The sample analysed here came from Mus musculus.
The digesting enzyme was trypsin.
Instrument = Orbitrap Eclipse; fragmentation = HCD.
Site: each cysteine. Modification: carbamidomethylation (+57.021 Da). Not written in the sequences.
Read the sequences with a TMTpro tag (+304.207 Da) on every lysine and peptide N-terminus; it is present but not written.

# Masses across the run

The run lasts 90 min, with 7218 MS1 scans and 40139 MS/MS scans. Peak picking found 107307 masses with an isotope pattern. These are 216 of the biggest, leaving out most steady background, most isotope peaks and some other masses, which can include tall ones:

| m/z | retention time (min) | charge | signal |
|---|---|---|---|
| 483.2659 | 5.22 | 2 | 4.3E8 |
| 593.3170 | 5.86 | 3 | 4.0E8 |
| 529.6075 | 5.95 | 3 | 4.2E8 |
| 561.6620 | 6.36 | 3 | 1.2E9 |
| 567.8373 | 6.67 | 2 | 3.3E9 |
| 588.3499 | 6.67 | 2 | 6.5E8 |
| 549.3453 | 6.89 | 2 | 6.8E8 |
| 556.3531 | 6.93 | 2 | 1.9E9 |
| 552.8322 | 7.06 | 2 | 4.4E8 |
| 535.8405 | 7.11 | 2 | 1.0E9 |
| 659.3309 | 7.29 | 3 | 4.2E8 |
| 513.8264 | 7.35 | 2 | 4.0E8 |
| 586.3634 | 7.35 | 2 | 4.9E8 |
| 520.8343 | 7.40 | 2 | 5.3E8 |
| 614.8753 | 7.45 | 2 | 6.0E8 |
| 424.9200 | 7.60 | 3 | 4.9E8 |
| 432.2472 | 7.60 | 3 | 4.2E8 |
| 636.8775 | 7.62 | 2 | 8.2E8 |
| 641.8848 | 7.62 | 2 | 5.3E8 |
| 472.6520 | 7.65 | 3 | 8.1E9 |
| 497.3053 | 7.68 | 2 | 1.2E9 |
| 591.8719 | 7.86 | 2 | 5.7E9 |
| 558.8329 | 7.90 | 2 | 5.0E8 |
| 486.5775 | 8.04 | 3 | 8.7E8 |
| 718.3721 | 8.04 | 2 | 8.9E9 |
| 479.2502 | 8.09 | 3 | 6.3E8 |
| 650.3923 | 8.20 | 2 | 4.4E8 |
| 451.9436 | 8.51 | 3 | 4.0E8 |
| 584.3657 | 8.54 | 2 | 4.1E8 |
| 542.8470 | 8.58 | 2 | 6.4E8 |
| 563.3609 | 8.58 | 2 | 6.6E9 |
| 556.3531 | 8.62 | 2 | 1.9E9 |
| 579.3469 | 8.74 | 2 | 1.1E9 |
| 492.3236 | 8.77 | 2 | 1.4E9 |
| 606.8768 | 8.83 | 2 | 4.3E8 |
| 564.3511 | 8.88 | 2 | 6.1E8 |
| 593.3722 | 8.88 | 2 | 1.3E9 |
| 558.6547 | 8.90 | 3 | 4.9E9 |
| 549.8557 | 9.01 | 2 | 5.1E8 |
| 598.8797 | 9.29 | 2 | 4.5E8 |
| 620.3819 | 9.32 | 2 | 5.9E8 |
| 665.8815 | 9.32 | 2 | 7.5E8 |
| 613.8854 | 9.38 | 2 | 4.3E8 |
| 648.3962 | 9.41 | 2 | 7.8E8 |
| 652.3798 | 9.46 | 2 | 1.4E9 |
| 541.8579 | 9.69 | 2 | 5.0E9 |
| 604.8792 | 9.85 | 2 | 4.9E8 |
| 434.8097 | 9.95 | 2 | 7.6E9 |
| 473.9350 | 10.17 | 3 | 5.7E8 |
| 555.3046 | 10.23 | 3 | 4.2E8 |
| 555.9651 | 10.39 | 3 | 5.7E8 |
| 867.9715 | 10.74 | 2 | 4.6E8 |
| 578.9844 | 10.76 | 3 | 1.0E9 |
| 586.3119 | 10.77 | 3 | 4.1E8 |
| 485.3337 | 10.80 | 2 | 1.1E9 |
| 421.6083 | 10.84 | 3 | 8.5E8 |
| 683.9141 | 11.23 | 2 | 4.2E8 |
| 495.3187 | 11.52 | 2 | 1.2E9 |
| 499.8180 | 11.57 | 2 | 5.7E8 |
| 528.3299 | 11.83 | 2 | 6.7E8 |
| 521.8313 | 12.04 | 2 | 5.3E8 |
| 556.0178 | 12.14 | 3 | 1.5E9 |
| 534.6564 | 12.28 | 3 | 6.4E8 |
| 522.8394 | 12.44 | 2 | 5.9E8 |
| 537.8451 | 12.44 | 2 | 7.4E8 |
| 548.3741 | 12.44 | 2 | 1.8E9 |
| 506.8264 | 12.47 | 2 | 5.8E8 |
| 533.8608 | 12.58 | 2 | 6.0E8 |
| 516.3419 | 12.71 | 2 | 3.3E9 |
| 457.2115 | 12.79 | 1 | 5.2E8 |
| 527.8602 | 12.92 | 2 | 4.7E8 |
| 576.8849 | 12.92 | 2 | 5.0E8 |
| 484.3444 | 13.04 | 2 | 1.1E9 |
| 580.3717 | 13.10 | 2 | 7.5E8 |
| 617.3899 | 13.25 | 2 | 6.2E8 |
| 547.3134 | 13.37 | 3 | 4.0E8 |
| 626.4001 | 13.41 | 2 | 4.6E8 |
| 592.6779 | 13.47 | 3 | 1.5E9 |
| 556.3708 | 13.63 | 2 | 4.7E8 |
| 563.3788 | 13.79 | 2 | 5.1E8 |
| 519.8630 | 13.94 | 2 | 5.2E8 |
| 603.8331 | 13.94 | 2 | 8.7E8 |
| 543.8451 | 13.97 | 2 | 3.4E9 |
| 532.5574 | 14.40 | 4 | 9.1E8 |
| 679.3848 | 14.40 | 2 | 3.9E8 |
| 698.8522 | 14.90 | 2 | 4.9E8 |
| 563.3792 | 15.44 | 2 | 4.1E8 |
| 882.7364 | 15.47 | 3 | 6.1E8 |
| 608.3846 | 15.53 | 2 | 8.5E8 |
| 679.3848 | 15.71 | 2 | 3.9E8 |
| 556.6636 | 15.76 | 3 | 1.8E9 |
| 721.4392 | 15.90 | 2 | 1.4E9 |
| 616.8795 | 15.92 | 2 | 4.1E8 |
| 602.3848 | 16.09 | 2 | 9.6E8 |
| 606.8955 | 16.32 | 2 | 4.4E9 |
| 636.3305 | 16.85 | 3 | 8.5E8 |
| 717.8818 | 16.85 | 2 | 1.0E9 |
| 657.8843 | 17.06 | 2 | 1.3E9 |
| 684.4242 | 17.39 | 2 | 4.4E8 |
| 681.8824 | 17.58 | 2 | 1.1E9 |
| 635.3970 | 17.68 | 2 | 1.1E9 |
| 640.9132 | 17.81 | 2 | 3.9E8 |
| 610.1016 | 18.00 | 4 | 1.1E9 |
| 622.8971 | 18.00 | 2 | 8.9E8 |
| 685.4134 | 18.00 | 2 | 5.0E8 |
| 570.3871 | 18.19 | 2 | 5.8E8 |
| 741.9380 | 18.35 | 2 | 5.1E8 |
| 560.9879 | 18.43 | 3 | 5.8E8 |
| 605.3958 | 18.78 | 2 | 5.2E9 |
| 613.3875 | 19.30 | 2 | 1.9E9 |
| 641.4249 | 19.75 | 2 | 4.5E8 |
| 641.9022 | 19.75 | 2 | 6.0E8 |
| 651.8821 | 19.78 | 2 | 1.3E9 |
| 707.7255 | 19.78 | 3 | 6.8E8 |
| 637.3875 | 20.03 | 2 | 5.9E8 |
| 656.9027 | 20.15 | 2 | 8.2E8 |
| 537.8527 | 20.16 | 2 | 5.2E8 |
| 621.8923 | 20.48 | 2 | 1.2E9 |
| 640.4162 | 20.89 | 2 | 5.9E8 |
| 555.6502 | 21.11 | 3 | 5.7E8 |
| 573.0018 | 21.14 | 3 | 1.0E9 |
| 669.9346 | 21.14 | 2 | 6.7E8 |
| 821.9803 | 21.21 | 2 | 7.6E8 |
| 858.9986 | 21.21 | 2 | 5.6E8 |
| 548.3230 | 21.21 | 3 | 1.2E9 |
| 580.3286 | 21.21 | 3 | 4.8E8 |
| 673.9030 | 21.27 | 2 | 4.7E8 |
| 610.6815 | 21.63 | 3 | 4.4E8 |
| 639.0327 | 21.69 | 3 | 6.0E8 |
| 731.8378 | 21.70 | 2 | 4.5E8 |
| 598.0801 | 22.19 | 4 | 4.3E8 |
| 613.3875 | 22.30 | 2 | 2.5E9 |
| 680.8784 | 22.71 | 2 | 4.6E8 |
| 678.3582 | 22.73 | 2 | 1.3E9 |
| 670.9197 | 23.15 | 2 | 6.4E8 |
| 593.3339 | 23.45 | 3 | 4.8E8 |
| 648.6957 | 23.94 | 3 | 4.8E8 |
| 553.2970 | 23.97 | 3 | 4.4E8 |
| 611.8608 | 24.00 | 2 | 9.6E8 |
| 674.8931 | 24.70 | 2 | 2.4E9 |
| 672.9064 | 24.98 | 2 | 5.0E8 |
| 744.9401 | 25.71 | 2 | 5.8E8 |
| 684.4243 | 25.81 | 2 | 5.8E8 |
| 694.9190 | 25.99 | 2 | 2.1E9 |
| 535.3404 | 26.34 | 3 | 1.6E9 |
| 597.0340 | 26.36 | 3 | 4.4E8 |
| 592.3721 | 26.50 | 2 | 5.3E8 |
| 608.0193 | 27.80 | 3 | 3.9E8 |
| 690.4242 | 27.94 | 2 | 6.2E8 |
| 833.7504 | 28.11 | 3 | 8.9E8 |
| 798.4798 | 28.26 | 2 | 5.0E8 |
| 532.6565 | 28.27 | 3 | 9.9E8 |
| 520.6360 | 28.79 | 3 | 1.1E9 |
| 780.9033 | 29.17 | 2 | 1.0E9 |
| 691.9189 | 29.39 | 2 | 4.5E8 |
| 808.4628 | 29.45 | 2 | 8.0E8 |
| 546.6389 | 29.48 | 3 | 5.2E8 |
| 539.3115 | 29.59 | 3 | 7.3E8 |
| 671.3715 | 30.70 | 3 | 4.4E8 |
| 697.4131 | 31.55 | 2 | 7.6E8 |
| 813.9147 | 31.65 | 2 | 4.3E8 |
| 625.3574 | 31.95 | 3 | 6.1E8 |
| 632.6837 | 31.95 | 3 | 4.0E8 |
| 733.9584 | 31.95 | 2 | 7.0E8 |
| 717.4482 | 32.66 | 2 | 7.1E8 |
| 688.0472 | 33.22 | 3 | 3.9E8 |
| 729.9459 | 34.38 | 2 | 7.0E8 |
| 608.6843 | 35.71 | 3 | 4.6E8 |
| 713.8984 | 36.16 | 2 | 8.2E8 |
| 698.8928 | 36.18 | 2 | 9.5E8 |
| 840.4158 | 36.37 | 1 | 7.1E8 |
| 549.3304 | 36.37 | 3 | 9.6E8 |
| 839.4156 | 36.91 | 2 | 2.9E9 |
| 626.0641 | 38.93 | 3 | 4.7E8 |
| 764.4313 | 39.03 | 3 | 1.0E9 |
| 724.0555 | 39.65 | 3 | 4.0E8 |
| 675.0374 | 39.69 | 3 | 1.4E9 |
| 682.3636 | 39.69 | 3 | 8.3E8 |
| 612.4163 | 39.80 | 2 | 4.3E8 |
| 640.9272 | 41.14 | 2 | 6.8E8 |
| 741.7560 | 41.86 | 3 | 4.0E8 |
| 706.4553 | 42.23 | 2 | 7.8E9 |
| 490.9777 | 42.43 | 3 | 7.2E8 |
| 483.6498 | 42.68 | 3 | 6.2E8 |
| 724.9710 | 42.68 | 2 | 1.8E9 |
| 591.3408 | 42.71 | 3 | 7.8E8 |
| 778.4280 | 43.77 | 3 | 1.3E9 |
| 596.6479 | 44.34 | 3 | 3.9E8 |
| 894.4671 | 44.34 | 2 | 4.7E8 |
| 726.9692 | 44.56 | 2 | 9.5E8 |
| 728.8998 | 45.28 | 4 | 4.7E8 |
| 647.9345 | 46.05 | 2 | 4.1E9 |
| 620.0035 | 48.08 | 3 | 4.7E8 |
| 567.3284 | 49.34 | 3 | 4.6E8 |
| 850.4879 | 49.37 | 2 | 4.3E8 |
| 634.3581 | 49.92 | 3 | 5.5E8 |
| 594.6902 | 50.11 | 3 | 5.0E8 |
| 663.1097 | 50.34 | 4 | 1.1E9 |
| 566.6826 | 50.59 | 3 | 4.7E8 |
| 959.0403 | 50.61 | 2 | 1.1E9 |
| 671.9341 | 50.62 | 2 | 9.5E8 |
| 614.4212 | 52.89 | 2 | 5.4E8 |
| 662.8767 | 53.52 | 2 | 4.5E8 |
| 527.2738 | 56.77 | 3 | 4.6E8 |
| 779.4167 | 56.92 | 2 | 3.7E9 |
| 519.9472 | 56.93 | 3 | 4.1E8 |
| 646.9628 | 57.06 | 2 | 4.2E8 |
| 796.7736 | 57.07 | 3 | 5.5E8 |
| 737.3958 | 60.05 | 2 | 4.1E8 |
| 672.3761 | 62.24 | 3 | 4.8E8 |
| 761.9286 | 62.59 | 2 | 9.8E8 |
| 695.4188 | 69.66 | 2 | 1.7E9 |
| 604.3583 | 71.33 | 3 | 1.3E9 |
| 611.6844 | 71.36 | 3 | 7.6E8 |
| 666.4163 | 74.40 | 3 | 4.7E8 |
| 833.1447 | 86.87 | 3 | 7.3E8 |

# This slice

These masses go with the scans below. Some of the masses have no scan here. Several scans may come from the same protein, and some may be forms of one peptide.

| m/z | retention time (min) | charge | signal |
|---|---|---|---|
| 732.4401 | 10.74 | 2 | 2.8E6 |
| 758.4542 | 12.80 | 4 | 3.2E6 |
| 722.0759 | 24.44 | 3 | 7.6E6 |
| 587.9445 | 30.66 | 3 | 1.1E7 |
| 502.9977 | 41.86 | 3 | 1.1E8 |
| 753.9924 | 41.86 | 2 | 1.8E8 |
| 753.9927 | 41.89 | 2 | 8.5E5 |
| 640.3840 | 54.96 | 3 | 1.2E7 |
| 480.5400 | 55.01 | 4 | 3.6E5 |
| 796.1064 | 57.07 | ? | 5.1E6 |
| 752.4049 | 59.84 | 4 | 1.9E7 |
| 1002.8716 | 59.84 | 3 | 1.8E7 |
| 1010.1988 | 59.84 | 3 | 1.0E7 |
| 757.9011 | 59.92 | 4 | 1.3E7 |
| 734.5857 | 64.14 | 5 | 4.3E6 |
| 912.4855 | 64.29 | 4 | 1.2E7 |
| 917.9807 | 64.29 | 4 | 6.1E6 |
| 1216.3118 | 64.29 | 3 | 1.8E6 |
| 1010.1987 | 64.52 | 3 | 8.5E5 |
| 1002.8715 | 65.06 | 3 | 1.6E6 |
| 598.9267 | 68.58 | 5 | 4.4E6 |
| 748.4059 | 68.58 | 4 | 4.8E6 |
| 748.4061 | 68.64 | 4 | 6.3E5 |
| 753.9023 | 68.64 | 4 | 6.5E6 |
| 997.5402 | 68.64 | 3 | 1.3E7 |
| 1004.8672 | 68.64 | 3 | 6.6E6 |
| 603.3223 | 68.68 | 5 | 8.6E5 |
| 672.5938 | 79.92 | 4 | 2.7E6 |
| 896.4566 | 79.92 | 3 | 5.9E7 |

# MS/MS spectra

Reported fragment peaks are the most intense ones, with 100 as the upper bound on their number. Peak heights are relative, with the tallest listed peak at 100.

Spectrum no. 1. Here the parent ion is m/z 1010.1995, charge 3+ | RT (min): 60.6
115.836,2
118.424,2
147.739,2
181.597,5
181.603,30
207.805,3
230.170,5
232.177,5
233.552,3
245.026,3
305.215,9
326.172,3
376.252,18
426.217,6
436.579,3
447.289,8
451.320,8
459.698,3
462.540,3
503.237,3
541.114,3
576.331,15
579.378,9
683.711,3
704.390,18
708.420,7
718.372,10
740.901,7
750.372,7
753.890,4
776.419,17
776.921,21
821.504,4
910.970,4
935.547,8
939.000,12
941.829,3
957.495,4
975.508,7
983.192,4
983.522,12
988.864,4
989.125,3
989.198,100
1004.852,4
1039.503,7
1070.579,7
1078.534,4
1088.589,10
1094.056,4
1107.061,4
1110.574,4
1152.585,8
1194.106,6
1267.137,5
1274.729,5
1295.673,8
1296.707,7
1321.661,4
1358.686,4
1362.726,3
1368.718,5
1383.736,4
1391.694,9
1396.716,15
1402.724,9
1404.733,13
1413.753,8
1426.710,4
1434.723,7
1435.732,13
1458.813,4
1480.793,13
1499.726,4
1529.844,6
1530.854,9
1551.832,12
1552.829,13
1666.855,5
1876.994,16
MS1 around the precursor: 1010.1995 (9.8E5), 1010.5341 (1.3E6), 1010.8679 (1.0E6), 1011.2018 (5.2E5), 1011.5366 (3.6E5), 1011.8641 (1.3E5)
ID: AAEQM[Oxidation]STLPIDAPSPLENLEQK with a sodium ion in place of a proton (+21.982 Da) (unlocalised)
Est. probability: 90%
Also possible: n/a
Source protein: Microtubule-associated protein 4 (Map4, P27546)
Explained peaks: 776.92 = y11++ M+1, 704.39 = b4+, 376.25 = b1+, 776.42 = y11++, 1876.99 = y14+, 576.33 = b3+, 1480.79 = y10+, 1552.83 = y11+ M+1, 939.00 = y14++, 1551.83 = y11+, 1088.59 = b8-CH4SO+, 579.38 = y2+, 305.22 = intact tag, 447.29 = b2+, 451.32 = y1+, 1152.59 = b8+, 935.55 = y5+, 1413.75 = b11-CH4SO+, 1039.50 = b7+, 708.42 = y3+, 1296.71 = y8+, 740.90 = y10++, 975.51 = b7-CH4SO+, 1666.86 = y12+, 1383.74 = y9+, 821.50 = y4+, 988.86 = prec-CH4SO+++, 326.17 = internal-PID, 1362.73 = b10+

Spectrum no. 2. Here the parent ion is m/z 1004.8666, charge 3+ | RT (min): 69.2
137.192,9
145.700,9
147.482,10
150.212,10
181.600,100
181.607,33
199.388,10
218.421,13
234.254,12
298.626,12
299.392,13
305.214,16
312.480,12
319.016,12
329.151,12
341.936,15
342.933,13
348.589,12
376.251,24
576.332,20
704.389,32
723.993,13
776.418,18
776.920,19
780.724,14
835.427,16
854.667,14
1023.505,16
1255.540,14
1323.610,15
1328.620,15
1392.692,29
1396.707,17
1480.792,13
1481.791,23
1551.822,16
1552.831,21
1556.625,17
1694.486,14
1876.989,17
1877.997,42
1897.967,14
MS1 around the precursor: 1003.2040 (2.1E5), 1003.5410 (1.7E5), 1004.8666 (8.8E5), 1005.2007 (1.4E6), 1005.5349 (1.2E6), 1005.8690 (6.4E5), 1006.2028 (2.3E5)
ID: AAEQMSTLPIDAPSPLENLEQK with a sodium ion in place of a proton (+21.982 Da) (unlocalised)
Est. probability: 40%
Also possible: something else, probability 60%
Source protein: Microtubule-associated protein 4 (Map4, P27546), if the peptide is right
Explained peaks: 704.39 = b4+, 376.25 = b1+, 1481.79 = y10+ M+1, 1552.83 = y11+ M+1, 576.33 = b3+, 776.92 = y11++ M+1, 776.42 = y11++, 1876.99 = y14+, 1551.82 = y11+, 835.43 = b5+, 305.21 = intact tag, 1023.51 = b7+, 1480.79 = y10+

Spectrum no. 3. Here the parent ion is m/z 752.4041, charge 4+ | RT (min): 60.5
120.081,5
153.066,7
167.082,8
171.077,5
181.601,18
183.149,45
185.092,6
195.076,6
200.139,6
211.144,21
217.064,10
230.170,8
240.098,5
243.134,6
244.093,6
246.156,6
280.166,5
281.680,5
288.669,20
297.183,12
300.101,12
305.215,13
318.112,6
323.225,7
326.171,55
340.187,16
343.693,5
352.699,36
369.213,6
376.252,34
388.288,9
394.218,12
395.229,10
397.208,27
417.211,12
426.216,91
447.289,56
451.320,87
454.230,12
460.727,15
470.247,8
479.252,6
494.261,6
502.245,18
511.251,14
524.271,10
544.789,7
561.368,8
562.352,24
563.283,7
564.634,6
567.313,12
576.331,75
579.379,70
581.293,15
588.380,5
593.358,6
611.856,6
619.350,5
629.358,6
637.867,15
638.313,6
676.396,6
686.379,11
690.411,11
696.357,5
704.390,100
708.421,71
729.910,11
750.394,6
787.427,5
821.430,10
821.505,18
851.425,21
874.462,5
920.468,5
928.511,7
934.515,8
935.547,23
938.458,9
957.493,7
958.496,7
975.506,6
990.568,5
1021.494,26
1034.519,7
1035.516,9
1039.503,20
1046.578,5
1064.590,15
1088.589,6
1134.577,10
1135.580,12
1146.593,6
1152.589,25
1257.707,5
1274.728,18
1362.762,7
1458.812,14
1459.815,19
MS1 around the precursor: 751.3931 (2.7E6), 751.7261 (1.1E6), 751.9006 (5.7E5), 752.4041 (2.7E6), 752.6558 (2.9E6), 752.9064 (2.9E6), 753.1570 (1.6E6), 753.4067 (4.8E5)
Relative to scan 1, the neutral mass is about 21.99 Da lighter. Shared peaks include that scan's b4+, b7+, b8+, y1+, y2+, y3+, y4+ and y5+. Shifted by that mass, divided by the ion's charge: that scan's y8+ to 1274.73, y10+ to 1458.81, y10++ to 729.91.
ID: AAEQM[Oxidation]STLPIDAPSPLENLEQK
Est. probability: 99%
Also possible: n/a
Source protein: Microtubule-associated protein 4 (Map4, P27546)
Explained peaks: 704.39 = b4+, 451.32 = y1+, 576.33 = b3+, 708.42 = y3+, 579.38 = y2+, 447.29 = b2+, 326.17 = internal-PID, 183.15 = internal-LP-CO, 376.25 = b1+, 397.21 = internal-PIDA, 1021.49 = b7-H2O+, 1152.59 = b8+, 562.35 = y2-NH3+, 935.55 = y5+, 211.14 = internal-LP, 851.43 = b5+, 1039.50 = b7+, 1459.82 = y10+ M+1, 1274.73 = y8+, 821.51 = y4+, 340.19 = internal-PLE, 581.29 = internal-PIDAPS, 1064.59 = y6+, 637.87 = y8++, 1458.81 = y10+, 305.22 = intact tag, 567.31 = internal-PLENL, 454.23 = internal-PLEN, 1135.58 = b8-H2O+ M+1, 686.38 = b4-H2O+, 729.91 = y10++, 690.41 = y3-H2O+, 1134.58 = b8-H2O+, 395.23 = internal-PSPL, 524.27 = internal-PSPLE, 938.46 = b6+, 561.37 = y2-H2O+, 167.08 = internal-PS-H2O, 629.36 = y8-NH3++, 185.09 = internal-PS, 676.40 = a4+, 1088.59 = b8-CH4SO+, 975.51 = b7-CH4SO+, 244.09 = internal-EN, 243.13 = internal-LE, 494.26 = internal-PIDAP, 638.31 = internal-PSPLEN, 1257.71 = y8-NH3+, 696.36 = internal-PLENLE, 874.46 = b6-CH4SO+, 1046.58 = y6-H2O+, 281.68 = y2-NH3++, 787.43 = b5-CH4SO+

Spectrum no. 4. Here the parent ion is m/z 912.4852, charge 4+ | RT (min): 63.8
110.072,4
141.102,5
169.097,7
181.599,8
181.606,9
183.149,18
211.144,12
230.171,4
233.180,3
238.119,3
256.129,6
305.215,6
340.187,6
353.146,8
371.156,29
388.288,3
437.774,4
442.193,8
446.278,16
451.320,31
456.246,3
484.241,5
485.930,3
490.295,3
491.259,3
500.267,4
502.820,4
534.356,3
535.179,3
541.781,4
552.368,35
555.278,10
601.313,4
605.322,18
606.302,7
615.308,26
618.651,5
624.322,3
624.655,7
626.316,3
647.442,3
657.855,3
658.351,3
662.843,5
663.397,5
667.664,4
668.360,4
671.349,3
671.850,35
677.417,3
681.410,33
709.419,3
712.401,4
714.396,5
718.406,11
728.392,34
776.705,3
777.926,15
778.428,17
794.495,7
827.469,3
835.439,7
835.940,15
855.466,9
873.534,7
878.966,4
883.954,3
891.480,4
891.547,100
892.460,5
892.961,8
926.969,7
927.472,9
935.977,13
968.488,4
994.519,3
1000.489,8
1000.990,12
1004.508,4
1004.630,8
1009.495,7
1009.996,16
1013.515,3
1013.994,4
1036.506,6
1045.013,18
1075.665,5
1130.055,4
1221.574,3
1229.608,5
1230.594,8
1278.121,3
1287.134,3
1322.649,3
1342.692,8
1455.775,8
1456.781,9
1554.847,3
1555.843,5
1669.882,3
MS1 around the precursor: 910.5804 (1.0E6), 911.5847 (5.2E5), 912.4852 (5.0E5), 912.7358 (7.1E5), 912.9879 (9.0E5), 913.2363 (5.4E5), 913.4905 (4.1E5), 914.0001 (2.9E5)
ID: NADLHSGTELIVDNSM[Oxidation]APASDLALPLETK
Est. probability: 99%
Also possible: n/a
Source protein: Microtubule-associated protein 4 (Map4, P27546)
Explained peaks: 891.55 = y5+, 552.37 = y2+, 671.85 = b10++, 728.39 = b11++, 681.41 = y3+, 451.32 = y1+, 371.16 = internal-PASD, 615.31 = b9++, 1045.01 = b17++, 183.15 = internal-LP-CO, 605.32 = b3+, 778.43 = b12++ M+1, 1010.00 = b16++ M+1, 446.28 = y5++, 777.93 = b12++, 935.98 = b15++, 211.14 = internal-LP, 1000.99 = b16-NH3++, 718.41 = b4+, 555.28 = internal-PASDLA, 855.47 = b5+, 927.47 = b15-NH3++, 1456.78 = b11+ M+1, 1000.49 = b16-H2O++, 1004.63 = y6+, 1455.78 = b11+, 1342.69 = b10+, 892.96 = b14++ M+1, 835.44 = b13++, 873.53 = y5-H2O+, 1009.50 = b16++, 794.50 = y4+, 606.30 = b9-H2O++, 926.97 = b15-H2O++, 169.10 = internal-AP, 305.22 = intact tag, 340.19 = internal-PLE, 1036.51 = b17-NH3++, 256.13 = internal-PAS, 484.24 = internal-PASDL, 892.46 = b14++, 1075.67 = y7+, 141.10 = internal-AP-CO, 1229.61 = b9+, 663.40 = y3-H2O+, 662.84 = b10-H2O++, 500.27 = b7++, 541.78 = b8-H2O++, 502.82 = y6++, 110.07 = immonium H, 238.12 = internal-PAS-H2O, 1221.57 = b21-NH3++, 1278.12 = b22-NH3++, 490.30 = b2+, 534.36 = y2-H2O+, 1554.85 = b12+, 491.26 = b7-H2O++, 883.95 = b14-NH3++, 827.47 = a5+, 1669.88 = b13+

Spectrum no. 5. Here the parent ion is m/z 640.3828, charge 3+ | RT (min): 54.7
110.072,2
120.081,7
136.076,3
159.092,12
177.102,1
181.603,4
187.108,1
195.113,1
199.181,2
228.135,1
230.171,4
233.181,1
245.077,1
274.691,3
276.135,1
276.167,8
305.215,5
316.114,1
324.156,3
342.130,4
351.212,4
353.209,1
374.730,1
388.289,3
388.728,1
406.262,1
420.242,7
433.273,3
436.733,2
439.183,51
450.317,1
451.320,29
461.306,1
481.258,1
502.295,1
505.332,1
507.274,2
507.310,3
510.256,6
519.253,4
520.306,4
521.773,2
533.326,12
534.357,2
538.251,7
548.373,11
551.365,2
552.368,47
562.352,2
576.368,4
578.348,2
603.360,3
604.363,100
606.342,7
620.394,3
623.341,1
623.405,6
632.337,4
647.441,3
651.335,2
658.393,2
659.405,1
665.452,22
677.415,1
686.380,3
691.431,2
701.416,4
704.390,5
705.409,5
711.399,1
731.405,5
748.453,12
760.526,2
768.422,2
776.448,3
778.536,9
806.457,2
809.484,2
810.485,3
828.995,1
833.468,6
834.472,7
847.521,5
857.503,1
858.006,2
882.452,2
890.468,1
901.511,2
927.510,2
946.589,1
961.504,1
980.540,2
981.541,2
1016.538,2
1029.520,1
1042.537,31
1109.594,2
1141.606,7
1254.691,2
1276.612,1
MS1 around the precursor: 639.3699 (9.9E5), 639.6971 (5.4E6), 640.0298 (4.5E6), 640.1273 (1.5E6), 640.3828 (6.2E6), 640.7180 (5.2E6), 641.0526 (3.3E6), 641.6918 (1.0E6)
ID: DLAPPEDVLLTK
Est. probability: 99%
Also possible: n/a
Source protein: Microtubule-associated protein 4 (Map4, P27546)
Explained peaks: 604.36 = b3+, 439.18 = internal-PPED, 552.37 = y2+, 1042.54 = b7+, 451.32 = y1+, 665.45 = y3+, 533.33 = b2+, 778.54 = y4+, 1141.61 = b8+, 538.25 = internal-PPEDV, 420.24 = b1+, 305.22 = intact tag, 576.37 = a3+, 701.42 = b4+, 342.13 = internal-PED, 324.16 = internal-PPE, 647.44 = y3-H2O+, 651.34 = internal-PPEDVL, 927.51 = b6+, 658.39 = y9++, 534.36 = y2-H2O+, 760.53 = y4-H2O+, 1254.69 = b9+, 195.11 = internal-PP, 245.08 = internal-ED, 505.33 = a2+

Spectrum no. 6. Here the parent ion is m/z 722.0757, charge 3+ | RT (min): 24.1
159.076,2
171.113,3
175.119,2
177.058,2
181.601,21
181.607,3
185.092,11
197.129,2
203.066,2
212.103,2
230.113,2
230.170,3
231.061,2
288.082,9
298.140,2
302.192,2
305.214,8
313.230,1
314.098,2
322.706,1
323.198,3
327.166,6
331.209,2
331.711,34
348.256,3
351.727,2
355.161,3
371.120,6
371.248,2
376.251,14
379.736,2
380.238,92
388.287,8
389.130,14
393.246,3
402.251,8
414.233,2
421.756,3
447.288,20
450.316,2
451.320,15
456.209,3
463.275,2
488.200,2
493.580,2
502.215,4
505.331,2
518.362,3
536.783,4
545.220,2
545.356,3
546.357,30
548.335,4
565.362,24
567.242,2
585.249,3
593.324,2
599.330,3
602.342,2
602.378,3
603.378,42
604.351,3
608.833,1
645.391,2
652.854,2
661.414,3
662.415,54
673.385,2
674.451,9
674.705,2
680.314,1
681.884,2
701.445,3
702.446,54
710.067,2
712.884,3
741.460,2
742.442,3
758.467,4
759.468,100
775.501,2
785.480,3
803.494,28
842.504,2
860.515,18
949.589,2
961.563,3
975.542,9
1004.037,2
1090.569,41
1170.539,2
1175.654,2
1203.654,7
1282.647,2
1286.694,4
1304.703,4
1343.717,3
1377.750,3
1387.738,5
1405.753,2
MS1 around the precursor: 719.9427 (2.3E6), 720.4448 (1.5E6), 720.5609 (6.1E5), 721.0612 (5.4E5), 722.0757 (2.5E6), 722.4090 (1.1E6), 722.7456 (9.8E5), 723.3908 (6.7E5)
ID: AAVGVTGN[Deamidated]DITTPPNK
Est. probability: 75%
Also possible: something else, probability 25%
Source protein: Microtubule-associated protein 4 (Map4, P27546), if the peptide is right
Explained peaks: 759.47 = y4+, 380.24 = y4++, 702.45 = b5+, 662.42 = y3+, 603.38 = b4+, 1090.57 = b9+, 331.71 = y3++, 546.36 = b3+, 803.49 = b6+, 565.36 = y2+, 447.29 = b2+, 860.52 = b7+, 451.32 = y1+, 376.25 = b1+, 389.13 = internal-TGN[Deamidated]D, 674.45 = a5+, 975.54 = b8+, 288.08 = internal-GN[Deamidated]D, 305.21 = intact tag, 1203.65 = b10+, 1387.74 = b12-H2O+, 1304.70 = b11+, 1286.69 = b11-H2O+, 548.34 = y2-NH3+, 961.56 = y6+, 323.20 = y3-NH3++, 742.44 = y4-NH3+, 421.76 = y5-H2O++, 785.48 = b6-H2O+, 518.36 = a3+, 171.11 = internal-AV, 1343.72 = y10-H2O+, 348.26 = a1+, 1377.75 = a12+, 212.10 = internal-PN, 1175.65 = a10+, 1405.75 = b12+, 203.07 = internal-N[Deamidated]D-CO, 645.39 = y3-NH3+, 842.50 = b7-H2O+, 159.08 = internal-TG, 652.85 = y9++, 775.50 = a6+, 231.06 = internal-N[Deamidated]D, 741.46 = y4-H2O+

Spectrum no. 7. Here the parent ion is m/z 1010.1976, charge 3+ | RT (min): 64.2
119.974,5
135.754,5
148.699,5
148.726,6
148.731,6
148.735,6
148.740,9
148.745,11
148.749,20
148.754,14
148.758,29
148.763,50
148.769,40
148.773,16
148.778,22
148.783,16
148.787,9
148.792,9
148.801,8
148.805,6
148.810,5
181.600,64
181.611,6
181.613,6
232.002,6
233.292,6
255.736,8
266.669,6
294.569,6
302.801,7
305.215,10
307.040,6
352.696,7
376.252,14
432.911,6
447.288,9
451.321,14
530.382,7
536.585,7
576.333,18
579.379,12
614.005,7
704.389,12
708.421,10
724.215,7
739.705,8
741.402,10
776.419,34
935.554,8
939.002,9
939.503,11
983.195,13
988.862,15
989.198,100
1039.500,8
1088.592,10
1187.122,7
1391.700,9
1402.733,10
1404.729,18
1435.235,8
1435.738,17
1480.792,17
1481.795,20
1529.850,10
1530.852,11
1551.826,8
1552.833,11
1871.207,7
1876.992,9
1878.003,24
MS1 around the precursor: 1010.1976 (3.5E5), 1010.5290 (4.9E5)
Same precursor as scan 1, but 4 min later. Recurring here: scan 1's y2+, y3+, y5+, y10+, y11+, y11++, y14+ and y14++.
ID: AAEQM[Oxidation]STLPIDAPSPLENLEQK with a sodium ion in place of a proton (+21.982 Da) (unlocalised)
Est. probability: 90%
Also possible: n/a
Source protein: Microtubule-associated protein 4 (Map4, P27546)
Explained peaks: 776.42 = y11++, 1481.80 = y10+ M+1, 576.33 = b3+, 1480.79 = y10+, 988.86 = prec-CH4SO+++, 376.25 = b1+, 451.32 = y1+, 704.39 = b4+, 579.38 = y2+, 939.50 = y14++ M+1, 1552.83 = y11+ M+1, 1088.59 = b8-CH4SO+, 708.42 = y3+, 305.22 = intact tag, 1876.99 = y14+, 447.29 = b2+, 939.00 = y14++, 1551.83 = y11+, 935.55 = y5+, 1039.50 = b7+

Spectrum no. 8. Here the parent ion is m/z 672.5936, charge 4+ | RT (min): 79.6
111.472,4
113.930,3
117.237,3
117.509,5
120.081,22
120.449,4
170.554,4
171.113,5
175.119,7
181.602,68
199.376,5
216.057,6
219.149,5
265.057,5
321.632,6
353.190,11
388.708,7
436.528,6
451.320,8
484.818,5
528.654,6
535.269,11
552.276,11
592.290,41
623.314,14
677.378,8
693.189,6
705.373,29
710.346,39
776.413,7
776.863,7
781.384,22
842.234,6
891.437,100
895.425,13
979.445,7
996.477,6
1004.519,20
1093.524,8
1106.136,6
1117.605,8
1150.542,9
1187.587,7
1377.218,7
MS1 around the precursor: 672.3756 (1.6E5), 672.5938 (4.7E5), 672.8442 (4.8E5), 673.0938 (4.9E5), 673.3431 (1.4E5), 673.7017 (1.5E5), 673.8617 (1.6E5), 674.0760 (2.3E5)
ID: DDGLADLLFVSSGPTNASAFTER
Est. probability: 99%
Also possible: n/a
Source protein: Microtubule-associated protein 4 (Map4, P27546)
Explained peaks: 891.44 = b6+, 592.29 = b3+, 710.35 = y6+, 705.37 = b4+, 120.08 = immonium F, 781.38 = y7+, 1004.52 = b7+, 623.31 = y5+, 895.43 = y8+, 552.28 = y4+, 535.27 = b2+, 1150.54 = y11+, 1093.52 = y10+, 1117.61 = b8+, 677.38 = a4+, 175.12 = y1+, 776.41 = b5+, 979.45 = y9-NH3+, 996.48 = y9+, 171.11 = internal-GL

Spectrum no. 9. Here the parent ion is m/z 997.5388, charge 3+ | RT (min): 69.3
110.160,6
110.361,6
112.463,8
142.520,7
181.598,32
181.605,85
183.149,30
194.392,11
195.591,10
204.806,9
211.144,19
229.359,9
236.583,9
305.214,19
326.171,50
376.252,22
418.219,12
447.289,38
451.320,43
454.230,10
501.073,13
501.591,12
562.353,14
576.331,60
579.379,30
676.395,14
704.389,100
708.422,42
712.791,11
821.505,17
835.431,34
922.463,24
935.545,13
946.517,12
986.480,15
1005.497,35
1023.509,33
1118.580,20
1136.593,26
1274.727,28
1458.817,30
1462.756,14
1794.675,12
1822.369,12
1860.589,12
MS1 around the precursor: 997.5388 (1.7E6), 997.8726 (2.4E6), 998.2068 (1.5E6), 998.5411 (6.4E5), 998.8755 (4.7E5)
Against scan 3, this peptide measures about 15.99 Da lighter. The peaks in common include scan 3's b4+, y1+, y2+, y3+, y4+, y5+, y8+ and y10+. Moved by the same mass: scan 3's b5+ to 835.43, b6+ to 922.46, b7+ to 1023.51, b8+ to 1136.59.
ID: AAEQMSTLPIDAPSPLENLEQK
Est. probability: 99%
Also possible: n/a
Source protein: Microtubule-associated protein 4 (Map4, P27546)
Explained peaks: 704.39 = b4+, 576.33 = b3+, 326.17 = internal-PID, 451.32 = y1+, 708.42 = y3+, 447.29 = b2+, 1005.50 = b7-H2O+, 835.43 = b5+, 1023.51 = b7+, 579.38 = y2+, 1458.82 = y10+, 183.15 = internal-LP-CO, 1274.73 = y8+, 1136.59 = b8+, 922.46 = b6+, 376.25 = b1+, 1118.58 = b8-H2O+, 305.21 = intact tag, 211.14 = internal-LP, 821.51 = y4+, 562.35 = y2-NH3+, 676.40 = a4+, 935.55 = y5+, 454.23 = internal-PLEN

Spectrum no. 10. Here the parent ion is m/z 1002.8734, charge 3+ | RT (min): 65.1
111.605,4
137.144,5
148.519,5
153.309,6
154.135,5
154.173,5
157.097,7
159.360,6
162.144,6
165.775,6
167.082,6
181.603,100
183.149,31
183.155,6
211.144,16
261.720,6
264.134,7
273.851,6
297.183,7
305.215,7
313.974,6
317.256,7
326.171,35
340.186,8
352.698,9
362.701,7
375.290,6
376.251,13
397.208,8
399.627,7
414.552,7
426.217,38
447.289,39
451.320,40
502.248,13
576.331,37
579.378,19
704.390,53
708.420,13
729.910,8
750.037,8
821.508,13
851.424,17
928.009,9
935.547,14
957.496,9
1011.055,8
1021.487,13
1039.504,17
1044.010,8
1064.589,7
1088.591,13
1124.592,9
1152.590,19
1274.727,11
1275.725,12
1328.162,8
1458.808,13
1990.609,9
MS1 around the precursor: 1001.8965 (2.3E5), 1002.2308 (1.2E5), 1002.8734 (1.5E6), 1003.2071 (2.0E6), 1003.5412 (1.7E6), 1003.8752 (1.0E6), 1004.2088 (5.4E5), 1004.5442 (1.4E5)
The same neutral mass as scan 3, at another charge, but 5 min later. Recurring here: that scan's y2+, y3+, y4+, y5+, y6+, y8+, y10+ and y10++.
ID: AAEQM[Oxidation]STLPIDAPSPLENLEQK
Est. probability: 99%
Also possible: n/a
Source protein: Microtubule-associated protein 4 (Map4, P27546)
Explained peaks: 704.39 = b4+, 451.32 = y1+, 447.29 = b2+, 576.33 = b3+, 326.17 = internal-PID, 183.15 = internal-LP-CO, 1152.59 = b8+, 579.38 = y2+, 1039.50 = b7+, 851.42 = b5+, 211.14 = internal-LP, 935.55 = y5+, 821.51 = y4+, 1088.59 = b8-CH4SO+, 1458.81 = y10+, 708.42 = y3+, 1021.49 = b7-H2O+, 376.25 = b1+, 1275.73 = y8+ M+1, 1274.73 = y8+, 928.01 = y14++, 1124.59 = a8+, 729.91 = y10++, 397.21 = internal-PIDA, 340.19 = internal-PLE, 305.22 = intact tag, 1064.59 = y6+

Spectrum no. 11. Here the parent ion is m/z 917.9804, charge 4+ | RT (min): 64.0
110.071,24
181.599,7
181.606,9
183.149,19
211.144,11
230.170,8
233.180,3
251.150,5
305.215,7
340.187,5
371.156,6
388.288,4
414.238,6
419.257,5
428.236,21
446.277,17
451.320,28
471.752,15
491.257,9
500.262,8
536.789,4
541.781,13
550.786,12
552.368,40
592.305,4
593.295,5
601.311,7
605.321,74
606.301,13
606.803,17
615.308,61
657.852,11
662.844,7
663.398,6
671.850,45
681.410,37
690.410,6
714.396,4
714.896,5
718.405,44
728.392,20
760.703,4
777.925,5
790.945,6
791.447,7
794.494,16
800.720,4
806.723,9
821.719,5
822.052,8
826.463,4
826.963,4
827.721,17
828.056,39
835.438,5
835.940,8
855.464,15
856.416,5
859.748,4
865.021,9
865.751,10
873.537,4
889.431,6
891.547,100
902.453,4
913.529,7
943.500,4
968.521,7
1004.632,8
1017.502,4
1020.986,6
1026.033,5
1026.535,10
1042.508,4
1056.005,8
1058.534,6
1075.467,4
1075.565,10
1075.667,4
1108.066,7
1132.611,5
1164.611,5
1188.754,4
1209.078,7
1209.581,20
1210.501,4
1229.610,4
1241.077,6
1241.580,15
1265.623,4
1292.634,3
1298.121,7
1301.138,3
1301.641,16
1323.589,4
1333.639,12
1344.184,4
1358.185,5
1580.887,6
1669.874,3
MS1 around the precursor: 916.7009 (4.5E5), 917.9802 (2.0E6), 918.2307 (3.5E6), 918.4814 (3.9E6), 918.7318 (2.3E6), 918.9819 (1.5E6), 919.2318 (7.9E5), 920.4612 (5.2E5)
Compared with scan 4, the neutral mass is about 21.98 Da heavier. The peaks in common include that scan's y1+, y2+, y3+, y4+, y5+, y5++, y6+ and y7+.
ID: NADLHSGTELIVDNSM[Oxidation]APASDLALPLETK with a sodium ion in place of a proton (+21.982 Da) (unlocalised)
Est. probability: 90%
Also possible: n/a
Source protein: Microtubule-associated protein 4 (Map4, P27546)
Explained peaks: 891.55 = y5+, 605.32 = b3+, 615.31 = b9++, 671.85 = b10++, 718.41 = b4+, 552.37 = y2+, 681.41 = y3+, 451.32 = y1+, 110.07 = immonium H, 428.24 = b5++, 728.39 = b11++, 183.15 = internal-LP-CO, 606.80 = b9-H2O++ M+1, 446.28 = y5++, 794.49 = y4+, 855.46 = b5+, 1241.58 = b21++ M+1, 471.75 = b6++, 606.30 = b9-H2O++, 541.78 = b8-H2O++, 550.79 = b8++, 211.14 = internal-LP, 491.26 = b7-H2O++, 835.94 = b13++ M+1, 500.26 = b7++, 1004.63 = y6+, 791.45 = y12++ M+1, 305.22 = intact tag, 662.84 = b10-H2O++, 1241.08 = b21++, 790.95 = y12++, 1580.89 = y12+, 690.41 = a4+, 663.40 = y3-H2O+, 340.19 = internal-PLE, 835.44 = b13++, 419.26 = b1+, 251.15 = internal-LH, 777.93 = b12++, 873.54 = y5-H2O+, 943.50 = y15++, 826.96 = y13++ M+1, 1075.67 = y7+, 1188.75 = y8+, 826.46 = y13++, 1229.61 = b9+, 1669.87 = b13+

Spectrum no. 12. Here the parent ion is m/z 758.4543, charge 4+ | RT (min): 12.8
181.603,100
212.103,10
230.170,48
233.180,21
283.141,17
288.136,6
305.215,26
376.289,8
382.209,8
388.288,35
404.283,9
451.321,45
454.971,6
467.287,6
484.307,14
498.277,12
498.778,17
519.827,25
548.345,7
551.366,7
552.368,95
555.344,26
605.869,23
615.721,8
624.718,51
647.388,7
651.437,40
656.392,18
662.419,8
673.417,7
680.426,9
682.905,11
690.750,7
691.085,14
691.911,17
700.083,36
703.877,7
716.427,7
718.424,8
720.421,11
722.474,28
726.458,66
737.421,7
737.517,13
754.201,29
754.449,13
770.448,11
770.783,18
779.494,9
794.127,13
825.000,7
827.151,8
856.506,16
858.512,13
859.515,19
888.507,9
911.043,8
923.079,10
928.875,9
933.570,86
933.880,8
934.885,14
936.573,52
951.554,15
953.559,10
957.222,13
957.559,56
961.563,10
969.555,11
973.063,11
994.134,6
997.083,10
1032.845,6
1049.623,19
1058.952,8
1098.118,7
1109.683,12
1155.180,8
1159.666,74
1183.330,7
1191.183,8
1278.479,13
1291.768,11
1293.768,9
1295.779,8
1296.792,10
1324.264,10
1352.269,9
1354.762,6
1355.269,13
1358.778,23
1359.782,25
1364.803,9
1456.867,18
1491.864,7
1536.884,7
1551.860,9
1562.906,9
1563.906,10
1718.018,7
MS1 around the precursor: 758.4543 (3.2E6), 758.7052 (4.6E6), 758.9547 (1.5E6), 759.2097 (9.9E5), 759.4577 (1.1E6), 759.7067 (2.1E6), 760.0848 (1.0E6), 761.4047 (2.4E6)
ID: KTEAATTAGKPEPNAVTK
Est. probability: 99%
Also possible: n/a
Source protein: Microtubule-associated protein 4 (Map4, P27546)
Explained peaks: 552.37 = y2+, 933.57 = y6+, 1159.67 = y8+, 936.57 = b10++, 624.72 = b10+++, 451.32 = y1+, 651.44 = y3+, 700.08 = b12+++, 754.20 = prec-NH3++++, 722.47 = y4+, 305.22 = intact tag, 555.34 = b5++, 519.83 = b4++, 605.87 = b6++, 1049.62 = b12++, 656.39 = b7++, 770.78 = b14+++ M+1, 691.91 = b8++, 283.14 = internal-PNA, 484.31 = b3++, 754.45 = prec-NH3++++ M+1, 794.13 = b15+++, 737.52 = b1+, 1109.68 = b5+, 770.45 = b14+++, 682.91 = b8-H2O++, 720.42 = b9++, 997.08 = y14++, 961.56 = y13++, 212.10 = internal-PN, 1293.77 = b7-H2O+, 1364.80 = b8-H2O+, 662.42 = internal-TAGK, 382.21 = internal-PNAV, 827.15 = b16+++, 911.04 = y12++, 716.43 = internal-GKPE, 825.00 = y10++, 647.39 = b7-H2O++, 467.29 = y6++

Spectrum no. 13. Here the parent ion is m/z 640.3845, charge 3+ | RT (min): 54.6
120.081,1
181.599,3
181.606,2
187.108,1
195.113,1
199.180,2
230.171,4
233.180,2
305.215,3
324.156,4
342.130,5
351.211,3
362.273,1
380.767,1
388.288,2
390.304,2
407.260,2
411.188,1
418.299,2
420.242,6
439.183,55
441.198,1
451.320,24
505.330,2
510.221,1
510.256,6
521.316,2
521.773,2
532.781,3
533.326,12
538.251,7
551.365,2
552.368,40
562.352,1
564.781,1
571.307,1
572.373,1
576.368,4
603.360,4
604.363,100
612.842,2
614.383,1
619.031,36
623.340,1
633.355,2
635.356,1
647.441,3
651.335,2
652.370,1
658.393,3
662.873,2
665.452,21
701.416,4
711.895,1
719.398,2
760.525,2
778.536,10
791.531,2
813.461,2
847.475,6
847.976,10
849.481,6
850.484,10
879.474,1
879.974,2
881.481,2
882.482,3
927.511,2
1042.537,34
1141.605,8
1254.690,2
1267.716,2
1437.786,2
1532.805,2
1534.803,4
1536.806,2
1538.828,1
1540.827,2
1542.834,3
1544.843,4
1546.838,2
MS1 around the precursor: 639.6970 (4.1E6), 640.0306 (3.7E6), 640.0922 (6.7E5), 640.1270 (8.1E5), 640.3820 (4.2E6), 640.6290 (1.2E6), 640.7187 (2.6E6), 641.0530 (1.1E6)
The same precursor as scan 5 and at about the same time. The peaks in common include that scan's b7+, b8+, b9+, y1+, y2+, y3+, y4+ and y9++.
ID: DLAPPEDVLLTK
Est. probability: 99%
Also possible: n/a
Source protein: Microtubule-associated protein 4 (Map4, P27546)
Explained peaks: 604.36 = b3+, 439.18 = internal-PPED, 552.37 = y2+, 1042.54 = b7+, 451.32 = y1+, 665.45 = y3+, 533.33 = b2+, 778.54 = y4+, 1141.61 = b8+, 538.25 = internal-PPEDV, 420.24 = b1+, 342.13 = internal-PED, 576.37 = a3+, 324.16 = internal-PPE, 701.42 = b4+, 647.44 = y3-H2O+, 305.22 = intact tag, 658.39 = y9++, 927.51 = b6+, 505.33 = a2+, 760.53 = y4-H2O+, 651.34 = internal-PPEDVL, 1254.69 = b9+, 195.11 = internal-PP, 441.20 = internal-PEDV, 380.77 = y4-H2O++

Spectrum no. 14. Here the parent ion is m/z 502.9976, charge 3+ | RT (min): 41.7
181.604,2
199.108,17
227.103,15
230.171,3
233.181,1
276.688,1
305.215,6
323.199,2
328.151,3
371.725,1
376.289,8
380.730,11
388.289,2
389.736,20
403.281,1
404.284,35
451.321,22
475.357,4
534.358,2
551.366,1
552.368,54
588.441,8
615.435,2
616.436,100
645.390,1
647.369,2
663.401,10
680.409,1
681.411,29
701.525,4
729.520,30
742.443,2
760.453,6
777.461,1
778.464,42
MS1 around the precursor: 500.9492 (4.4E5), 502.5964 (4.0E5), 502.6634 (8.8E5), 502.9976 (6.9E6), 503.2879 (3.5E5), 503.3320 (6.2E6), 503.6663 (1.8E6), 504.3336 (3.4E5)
ID: VVILPETK
Est. probability: 99%
Also possible: n/a
Source protein: Microtubule-associated protein 4 (Map4, P27546)
Explained peaks: 616.44 = b3+, 552.37 = y2+, 778.46 = y4+, 404.28 = b1+, 729.52 = b4+, 681.41 = y3+, 451.32 = y1+, 389.74 = y4++, 199.11 = internal-PE-CO, 227.10 = internal-PE, 380.73 = y4-H2O++, 663.40 = y3-H2O+, 588.44 = a3+, 376.29 = a1+, 760.45 = y4-H2O+, 305.22 = intact tag, 701.53 = a4+, 475.36 = a2+, 328.15 = internal-PET, 534.36 = y2-H2O+, 276.69 = y2++

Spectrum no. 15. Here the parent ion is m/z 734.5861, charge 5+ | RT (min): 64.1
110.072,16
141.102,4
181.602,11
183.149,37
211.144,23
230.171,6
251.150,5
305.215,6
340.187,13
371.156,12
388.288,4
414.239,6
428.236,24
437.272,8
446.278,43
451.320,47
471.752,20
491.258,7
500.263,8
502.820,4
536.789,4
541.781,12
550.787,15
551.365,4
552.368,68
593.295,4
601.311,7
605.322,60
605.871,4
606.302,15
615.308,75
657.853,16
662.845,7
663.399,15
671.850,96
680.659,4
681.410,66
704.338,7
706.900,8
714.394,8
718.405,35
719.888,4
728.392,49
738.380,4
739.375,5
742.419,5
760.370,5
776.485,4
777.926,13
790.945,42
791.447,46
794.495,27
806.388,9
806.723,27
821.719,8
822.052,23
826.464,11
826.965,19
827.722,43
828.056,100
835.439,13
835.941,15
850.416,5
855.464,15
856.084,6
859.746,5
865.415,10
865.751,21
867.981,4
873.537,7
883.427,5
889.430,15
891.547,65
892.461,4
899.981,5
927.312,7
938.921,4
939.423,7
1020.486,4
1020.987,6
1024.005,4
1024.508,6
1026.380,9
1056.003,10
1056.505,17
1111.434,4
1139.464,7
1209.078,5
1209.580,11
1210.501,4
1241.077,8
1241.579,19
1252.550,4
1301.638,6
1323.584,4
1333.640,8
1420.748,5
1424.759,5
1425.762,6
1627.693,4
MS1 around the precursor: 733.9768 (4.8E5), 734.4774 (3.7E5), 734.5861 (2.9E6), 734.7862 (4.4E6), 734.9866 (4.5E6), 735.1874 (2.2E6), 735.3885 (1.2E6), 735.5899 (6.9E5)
Same neutral mass as scan 11, at another charge and at about the same time. Shared peaks include scan 11's y1+, y2+, y3+, y4+, y5+, y5++, y12++ and y13++.
ID: NADLHSGTELIVDNSM[Oxidation]APASDLALPLETK with a sodium ion in place of a proton (+21.982 Da); the site is not settled
Est. probability: 90%
Also possible: n/a
Source protein: Microtubule-associated protein 4 (Map4, P27546)
Explained peaks: 671.85 = b10++, 615.31 = b9++, 552.37 = y2+, 681.41 = y3+, 891.55 = y5+, 605.32 = b3+, 728.39 = b11++, 451.32 = y1+, 791.45 = y12++ M+1, 446.28 = y5++, 790.95 = y12++, 183.15 = internal-LP-CO, 718.41 = b4+, 794.50 = y4+, 428.24 = b5++, 211.14 = internal-LP, 471.75 = b6++, 826.97 = y13++ M+1, 1241.58 = b21++ M+1, 110.07 = immonium H, 663.40 = y3-H2O+, 550.79 = b8++, 835.94 = b13++ M+1, 855.46 = b5+, 606.30 = b9-H2O++, 340.19 = internal-PLE, 777.93 = b12++, 835.44 = b13++, 541.78 = b8-H2O++, 826.46 = y13++, 1241.08 = b21++, 500.26 = b7++, 706.90 = y10++, 437.27 = y5-H2O++, 491.26 = b7-H2O++, 873.54 = y5-H2O+, 662.85 = b10-H2O++, 305.22 = intact tag, 742.42 = y11++, 899.98 = y14++, 251.15 = internal-LH, 892.46 = b14++, 502.82 = y6++, 867.98 = y14-CH4SO++, 776.49 = y4-H2O+

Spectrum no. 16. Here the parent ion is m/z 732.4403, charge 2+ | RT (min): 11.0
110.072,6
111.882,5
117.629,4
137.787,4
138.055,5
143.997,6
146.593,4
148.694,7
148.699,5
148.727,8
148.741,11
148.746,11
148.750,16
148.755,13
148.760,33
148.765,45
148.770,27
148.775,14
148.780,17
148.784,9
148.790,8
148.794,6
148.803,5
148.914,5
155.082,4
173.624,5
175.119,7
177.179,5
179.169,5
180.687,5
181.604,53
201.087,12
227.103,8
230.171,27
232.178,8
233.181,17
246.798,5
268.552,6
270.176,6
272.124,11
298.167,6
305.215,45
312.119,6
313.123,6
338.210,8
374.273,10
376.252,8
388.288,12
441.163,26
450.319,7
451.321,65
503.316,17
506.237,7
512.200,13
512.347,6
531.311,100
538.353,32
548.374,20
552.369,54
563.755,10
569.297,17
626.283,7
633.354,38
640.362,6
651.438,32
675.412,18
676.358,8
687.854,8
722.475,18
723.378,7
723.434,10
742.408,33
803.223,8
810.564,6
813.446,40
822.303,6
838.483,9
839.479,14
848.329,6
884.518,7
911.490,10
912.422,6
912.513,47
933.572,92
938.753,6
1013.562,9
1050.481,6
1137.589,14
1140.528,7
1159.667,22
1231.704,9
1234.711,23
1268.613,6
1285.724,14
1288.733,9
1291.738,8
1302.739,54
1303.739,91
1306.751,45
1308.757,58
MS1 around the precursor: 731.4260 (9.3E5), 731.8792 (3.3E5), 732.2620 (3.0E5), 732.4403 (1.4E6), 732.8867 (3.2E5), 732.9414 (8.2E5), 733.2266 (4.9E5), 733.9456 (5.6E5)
Compared with scan 12, this peptide measures about 1566.92 Da lighter. The peaks in common include scan 12's y1+, y2+, y3+, y4+ and y6+.
ID: PEPNAVTK
Est. probability: 95%
Also possible: n/a
Source protein: Microtubule-associated protein 4 (Map4, P27546)
Explained peaks: 531.31 = b2+, 933.57 = y6+, 451.32 = y1+, 552.37 = y2+, 912.51 = b6+, 305.22 = intact tag, 813.45 = b5+, 742.41 = b4+, 651.44 = y3+, 722.48 = y4+, 503.32 = a2+, 374.27 = a1+, 723.43 = prec-H2O++, 1013.56 = b7+, 884.52 = a6+

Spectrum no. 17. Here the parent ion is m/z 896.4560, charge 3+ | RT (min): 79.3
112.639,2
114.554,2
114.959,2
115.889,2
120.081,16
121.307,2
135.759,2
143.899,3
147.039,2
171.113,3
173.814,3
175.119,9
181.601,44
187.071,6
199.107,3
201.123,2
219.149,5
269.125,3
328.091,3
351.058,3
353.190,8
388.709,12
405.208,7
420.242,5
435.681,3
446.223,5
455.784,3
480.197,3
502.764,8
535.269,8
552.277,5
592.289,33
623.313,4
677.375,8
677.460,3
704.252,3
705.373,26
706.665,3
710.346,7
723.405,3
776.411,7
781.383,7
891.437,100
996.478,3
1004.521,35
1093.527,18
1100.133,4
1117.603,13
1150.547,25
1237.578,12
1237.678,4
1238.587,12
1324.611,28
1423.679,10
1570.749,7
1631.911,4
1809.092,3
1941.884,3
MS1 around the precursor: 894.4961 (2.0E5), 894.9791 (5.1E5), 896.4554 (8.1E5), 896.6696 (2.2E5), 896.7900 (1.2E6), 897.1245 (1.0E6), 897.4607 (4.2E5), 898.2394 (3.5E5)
The same neutral mass as scan 8, in a different charge state and at about the same time. The peaks in common include that scan's y1+, y4+, y5+, y6+, y7+, y9+, y10+ and y11+.
ID: DDGLADLLFVSSGPTNASAFTER
Est. probability: 99%
Also possible: n/a
Source protein: Microtubule-associated protein 4 (Map4, P27546)
Explained peaks: 891.44 = b6+, 1004.52 = b7+, 592.29 = b3+, 1324.61 = y13+, 705.37 = b4+, 1150.55 = y11+, 1093.53 = y10+, 120.08 = immonium F, 1117.60 = b8+, 1238.59 = y12+ M+1, 1237.58 = y12+, 1423.68 = y14+, 175.12 = y1+, 677.38 = a4+, 535.27 = b2+, 776.41 = b5+, 781.38 = y7+, 710.35 = y6+, 1570.75 = y15+, 405.21 = y3+, 187.07 = internal-AD, 420.24 = b1+, 552.28 = y4+, 623.31 = y5+, 199.11 = internal-PT, 996.48 = y9+, 171.11 = internal-GL

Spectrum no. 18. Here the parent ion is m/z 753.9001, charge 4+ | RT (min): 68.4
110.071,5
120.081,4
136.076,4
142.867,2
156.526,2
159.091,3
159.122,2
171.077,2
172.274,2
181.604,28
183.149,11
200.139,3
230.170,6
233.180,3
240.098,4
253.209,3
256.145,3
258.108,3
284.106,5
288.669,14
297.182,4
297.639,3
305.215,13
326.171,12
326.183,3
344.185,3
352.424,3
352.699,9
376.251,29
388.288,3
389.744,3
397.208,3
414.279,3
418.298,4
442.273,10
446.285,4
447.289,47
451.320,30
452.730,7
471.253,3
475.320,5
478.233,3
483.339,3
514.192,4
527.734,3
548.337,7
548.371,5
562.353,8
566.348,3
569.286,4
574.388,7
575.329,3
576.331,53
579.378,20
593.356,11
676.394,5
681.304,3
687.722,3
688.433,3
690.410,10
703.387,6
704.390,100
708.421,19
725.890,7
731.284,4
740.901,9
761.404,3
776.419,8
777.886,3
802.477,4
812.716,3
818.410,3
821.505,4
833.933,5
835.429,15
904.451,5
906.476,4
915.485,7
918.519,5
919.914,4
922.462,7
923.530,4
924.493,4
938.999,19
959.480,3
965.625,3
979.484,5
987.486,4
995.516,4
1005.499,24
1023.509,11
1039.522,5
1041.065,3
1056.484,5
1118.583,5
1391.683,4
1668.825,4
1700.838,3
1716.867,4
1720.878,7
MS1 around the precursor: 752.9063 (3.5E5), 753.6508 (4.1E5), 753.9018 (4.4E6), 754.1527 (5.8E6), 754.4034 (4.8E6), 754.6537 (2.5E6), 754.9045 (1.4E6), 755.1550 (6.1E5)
Relative to scan 7, this peptide measures about 16.00 Da lighter. The peaks in common include that scan's b2+, b3+, b4+, y1+, y2+, y3+, y11++ and y14++. Shifted by that mass: scan 7's b7+ to 1023.51.
ID: AAEQMSTLPIDAPSPLENLEQK with a sodium ion in place of a proton (+21.982 Da); the site is not settled
Est. probability: 90%
Also possible: n/a
Source protein: Microtubule-associated protein 4 (Map4, P27546)
Explained peaks: 704.39 = b4+, 576.33 = b3+, 447.29 = b2+, 451.32 = y1+, 376.25 = b1+, 1005.50 = b7-H2O+, 579.38 = y2+, 939.00 = y14++, 708.42 = y3+, 835.43 = b5+, 305.22 = intact tag, 326.17 = internal-PID, 1023.51 = b7+, 690.41 = y3-H2O+, 740.90 = y10++, 562.35 = y2-NH3+, 776.42 = y11++, 548.34 = a3+, 922.46 = b6+, 1118.58 = b8-H2O+, 676.39 = a4+, 904.45 = b6-H2O+, 918.52 = y5-NH3+, 833.93 = y12++, 821.51 = y4+, 995.52 = a7+, 240.10 = internal-EQ-H2O, 1716.87 = b14+, 397.21 = internal-PIDA, 818.41 = b5-NH3+, 258.11 = internal-EQ

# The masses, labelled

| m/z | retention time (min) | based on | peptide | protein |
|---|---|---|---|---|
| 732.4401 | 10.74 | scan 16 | PEPNAVTK | Map4 |
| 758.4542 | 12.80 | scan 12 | KTEAATTAGKPEPNAVTK | Map4 |
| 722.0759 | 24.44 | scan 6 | AAVGVTGN[Deamidated]DITTPPNK (uncertain) | Map4, if the peptide is right |
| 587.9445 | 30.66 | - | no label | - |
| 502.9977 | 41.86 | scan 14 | VVILPETK | Map4 |
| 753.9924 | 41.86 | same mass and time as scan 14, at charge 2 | VVILPETK | Map4 |
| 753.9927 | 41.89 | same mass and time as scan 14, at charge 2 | VVILPETK | Map4 |
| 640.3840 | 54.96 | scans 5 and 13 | DLAPPEDVLLTK | Map4 |
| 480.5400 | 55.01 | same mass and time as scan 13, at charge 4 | DLAPPEDVLLTK | Map4 |
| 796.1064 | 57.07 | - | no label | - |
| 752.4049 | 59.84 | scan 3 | AAEQM[Oxidation]STLPIDAPSPLENLEQK | Map4 |
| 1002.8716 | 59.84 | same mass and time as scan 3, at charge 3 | AAEQM[Oxidation]STLPIDAPSPLENLEQK | Map4 |
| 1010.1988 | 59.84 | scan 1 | AAEQM[Oxidation]STLPIDAPSPLENLEQK with a sodium ion in place of a proton (+21.982 Da) (unlocalised) | Map4 |
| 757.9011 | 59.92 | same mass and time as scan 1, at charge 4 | AAEQM[Oxidation]STLPIDAPSPLENLEQK with a sodium ion in place of a proton (+21.982 Da) (unlocalised) | Map4 |
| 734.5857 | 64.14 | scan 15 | NADLHSGTELIVDNSM[Oxidation]APASDLALPLETK plus a sodium ion in place of a proton (+21.982 Da), site not determined | Map4 |
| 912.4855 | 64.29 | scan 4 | NADLHSGTELIVDNSM[Oxidation]APASDLALPLETK | Map4 |
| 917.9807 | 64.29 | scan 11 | NADLHSGTELIVDNSM[Oxidation]APASDLALPLETK and a sodium ion in place of a proton (+21.982 Da), position not fixed by the fragments | Map4 |
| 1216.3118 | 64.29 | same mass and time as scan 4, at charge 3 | NADLHSGTELIVDNSM[Oxidation]APASDLALPLETK | Map4 |
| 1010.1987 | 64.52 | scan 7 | AAEQM[Oxidation]STLPIDAPSPLENLEQK + a sodium ion in place of a proton (+21.982 Da) (site open) | Map4 |
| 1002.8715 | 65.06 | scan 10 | AAEQM[Oxidation]STLPIDAPSPLENLEQK | Map4 |
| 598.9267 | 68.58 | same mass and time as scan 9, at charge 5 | AAEQMSTLPIDAPSPLENLEQK | Map4 |
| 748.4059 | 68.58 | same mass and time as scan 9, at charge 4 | AAEQMSTLPIDAPSPLENLEQK | Map4 |
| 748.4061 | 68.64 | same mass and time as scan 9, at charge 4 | AAEQMSTLPIDAPSPLENLEQK | Map4 |
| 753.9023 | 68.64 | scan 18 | AAEQMSTLPIDAPSPLENLEQK, carrying a sodium ion in place of a proton (+21.982 Da) at an undetermined site | Map4 |
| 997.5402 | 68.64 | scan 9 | AAEQMSTLPIDAPSPLENLEQK | Map4 |
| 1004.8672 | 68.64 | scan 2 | AAEQMSTLPIDAPSPLENLEQK plus a sodium ion in place of a proton (+21.982 Da), site not determined (only a guess) | Map4, if the peptide is right |
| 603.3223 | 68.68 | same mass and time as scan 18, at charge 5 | AAEQMSTLPIDAPSPLENLEQK, carrying a sodium ion in place of a proton (+21.982 Da) at an undetermined site | Map4 |
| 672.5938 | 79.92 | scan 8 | DDGLADLLFVSSGPTNASAFTER | Map4 |
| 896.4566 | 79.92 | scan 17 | DDGLADLLFVSSGPTNASAFTER | Map4 |

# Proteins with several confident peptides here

- Scans 1, 3, 4, 5, 7, 8, 9, 10, 11, 12, 13, 14, 15, 16, 17 and 18: 7 peptides of Microtubule-associated protein 4 (Map4, P27546). These scans cover residues 146-168, 358-369, 488-495, 529-557, 604-625 and 932-949 of its 1125 residues. Scans 2 and 6 may belong here too.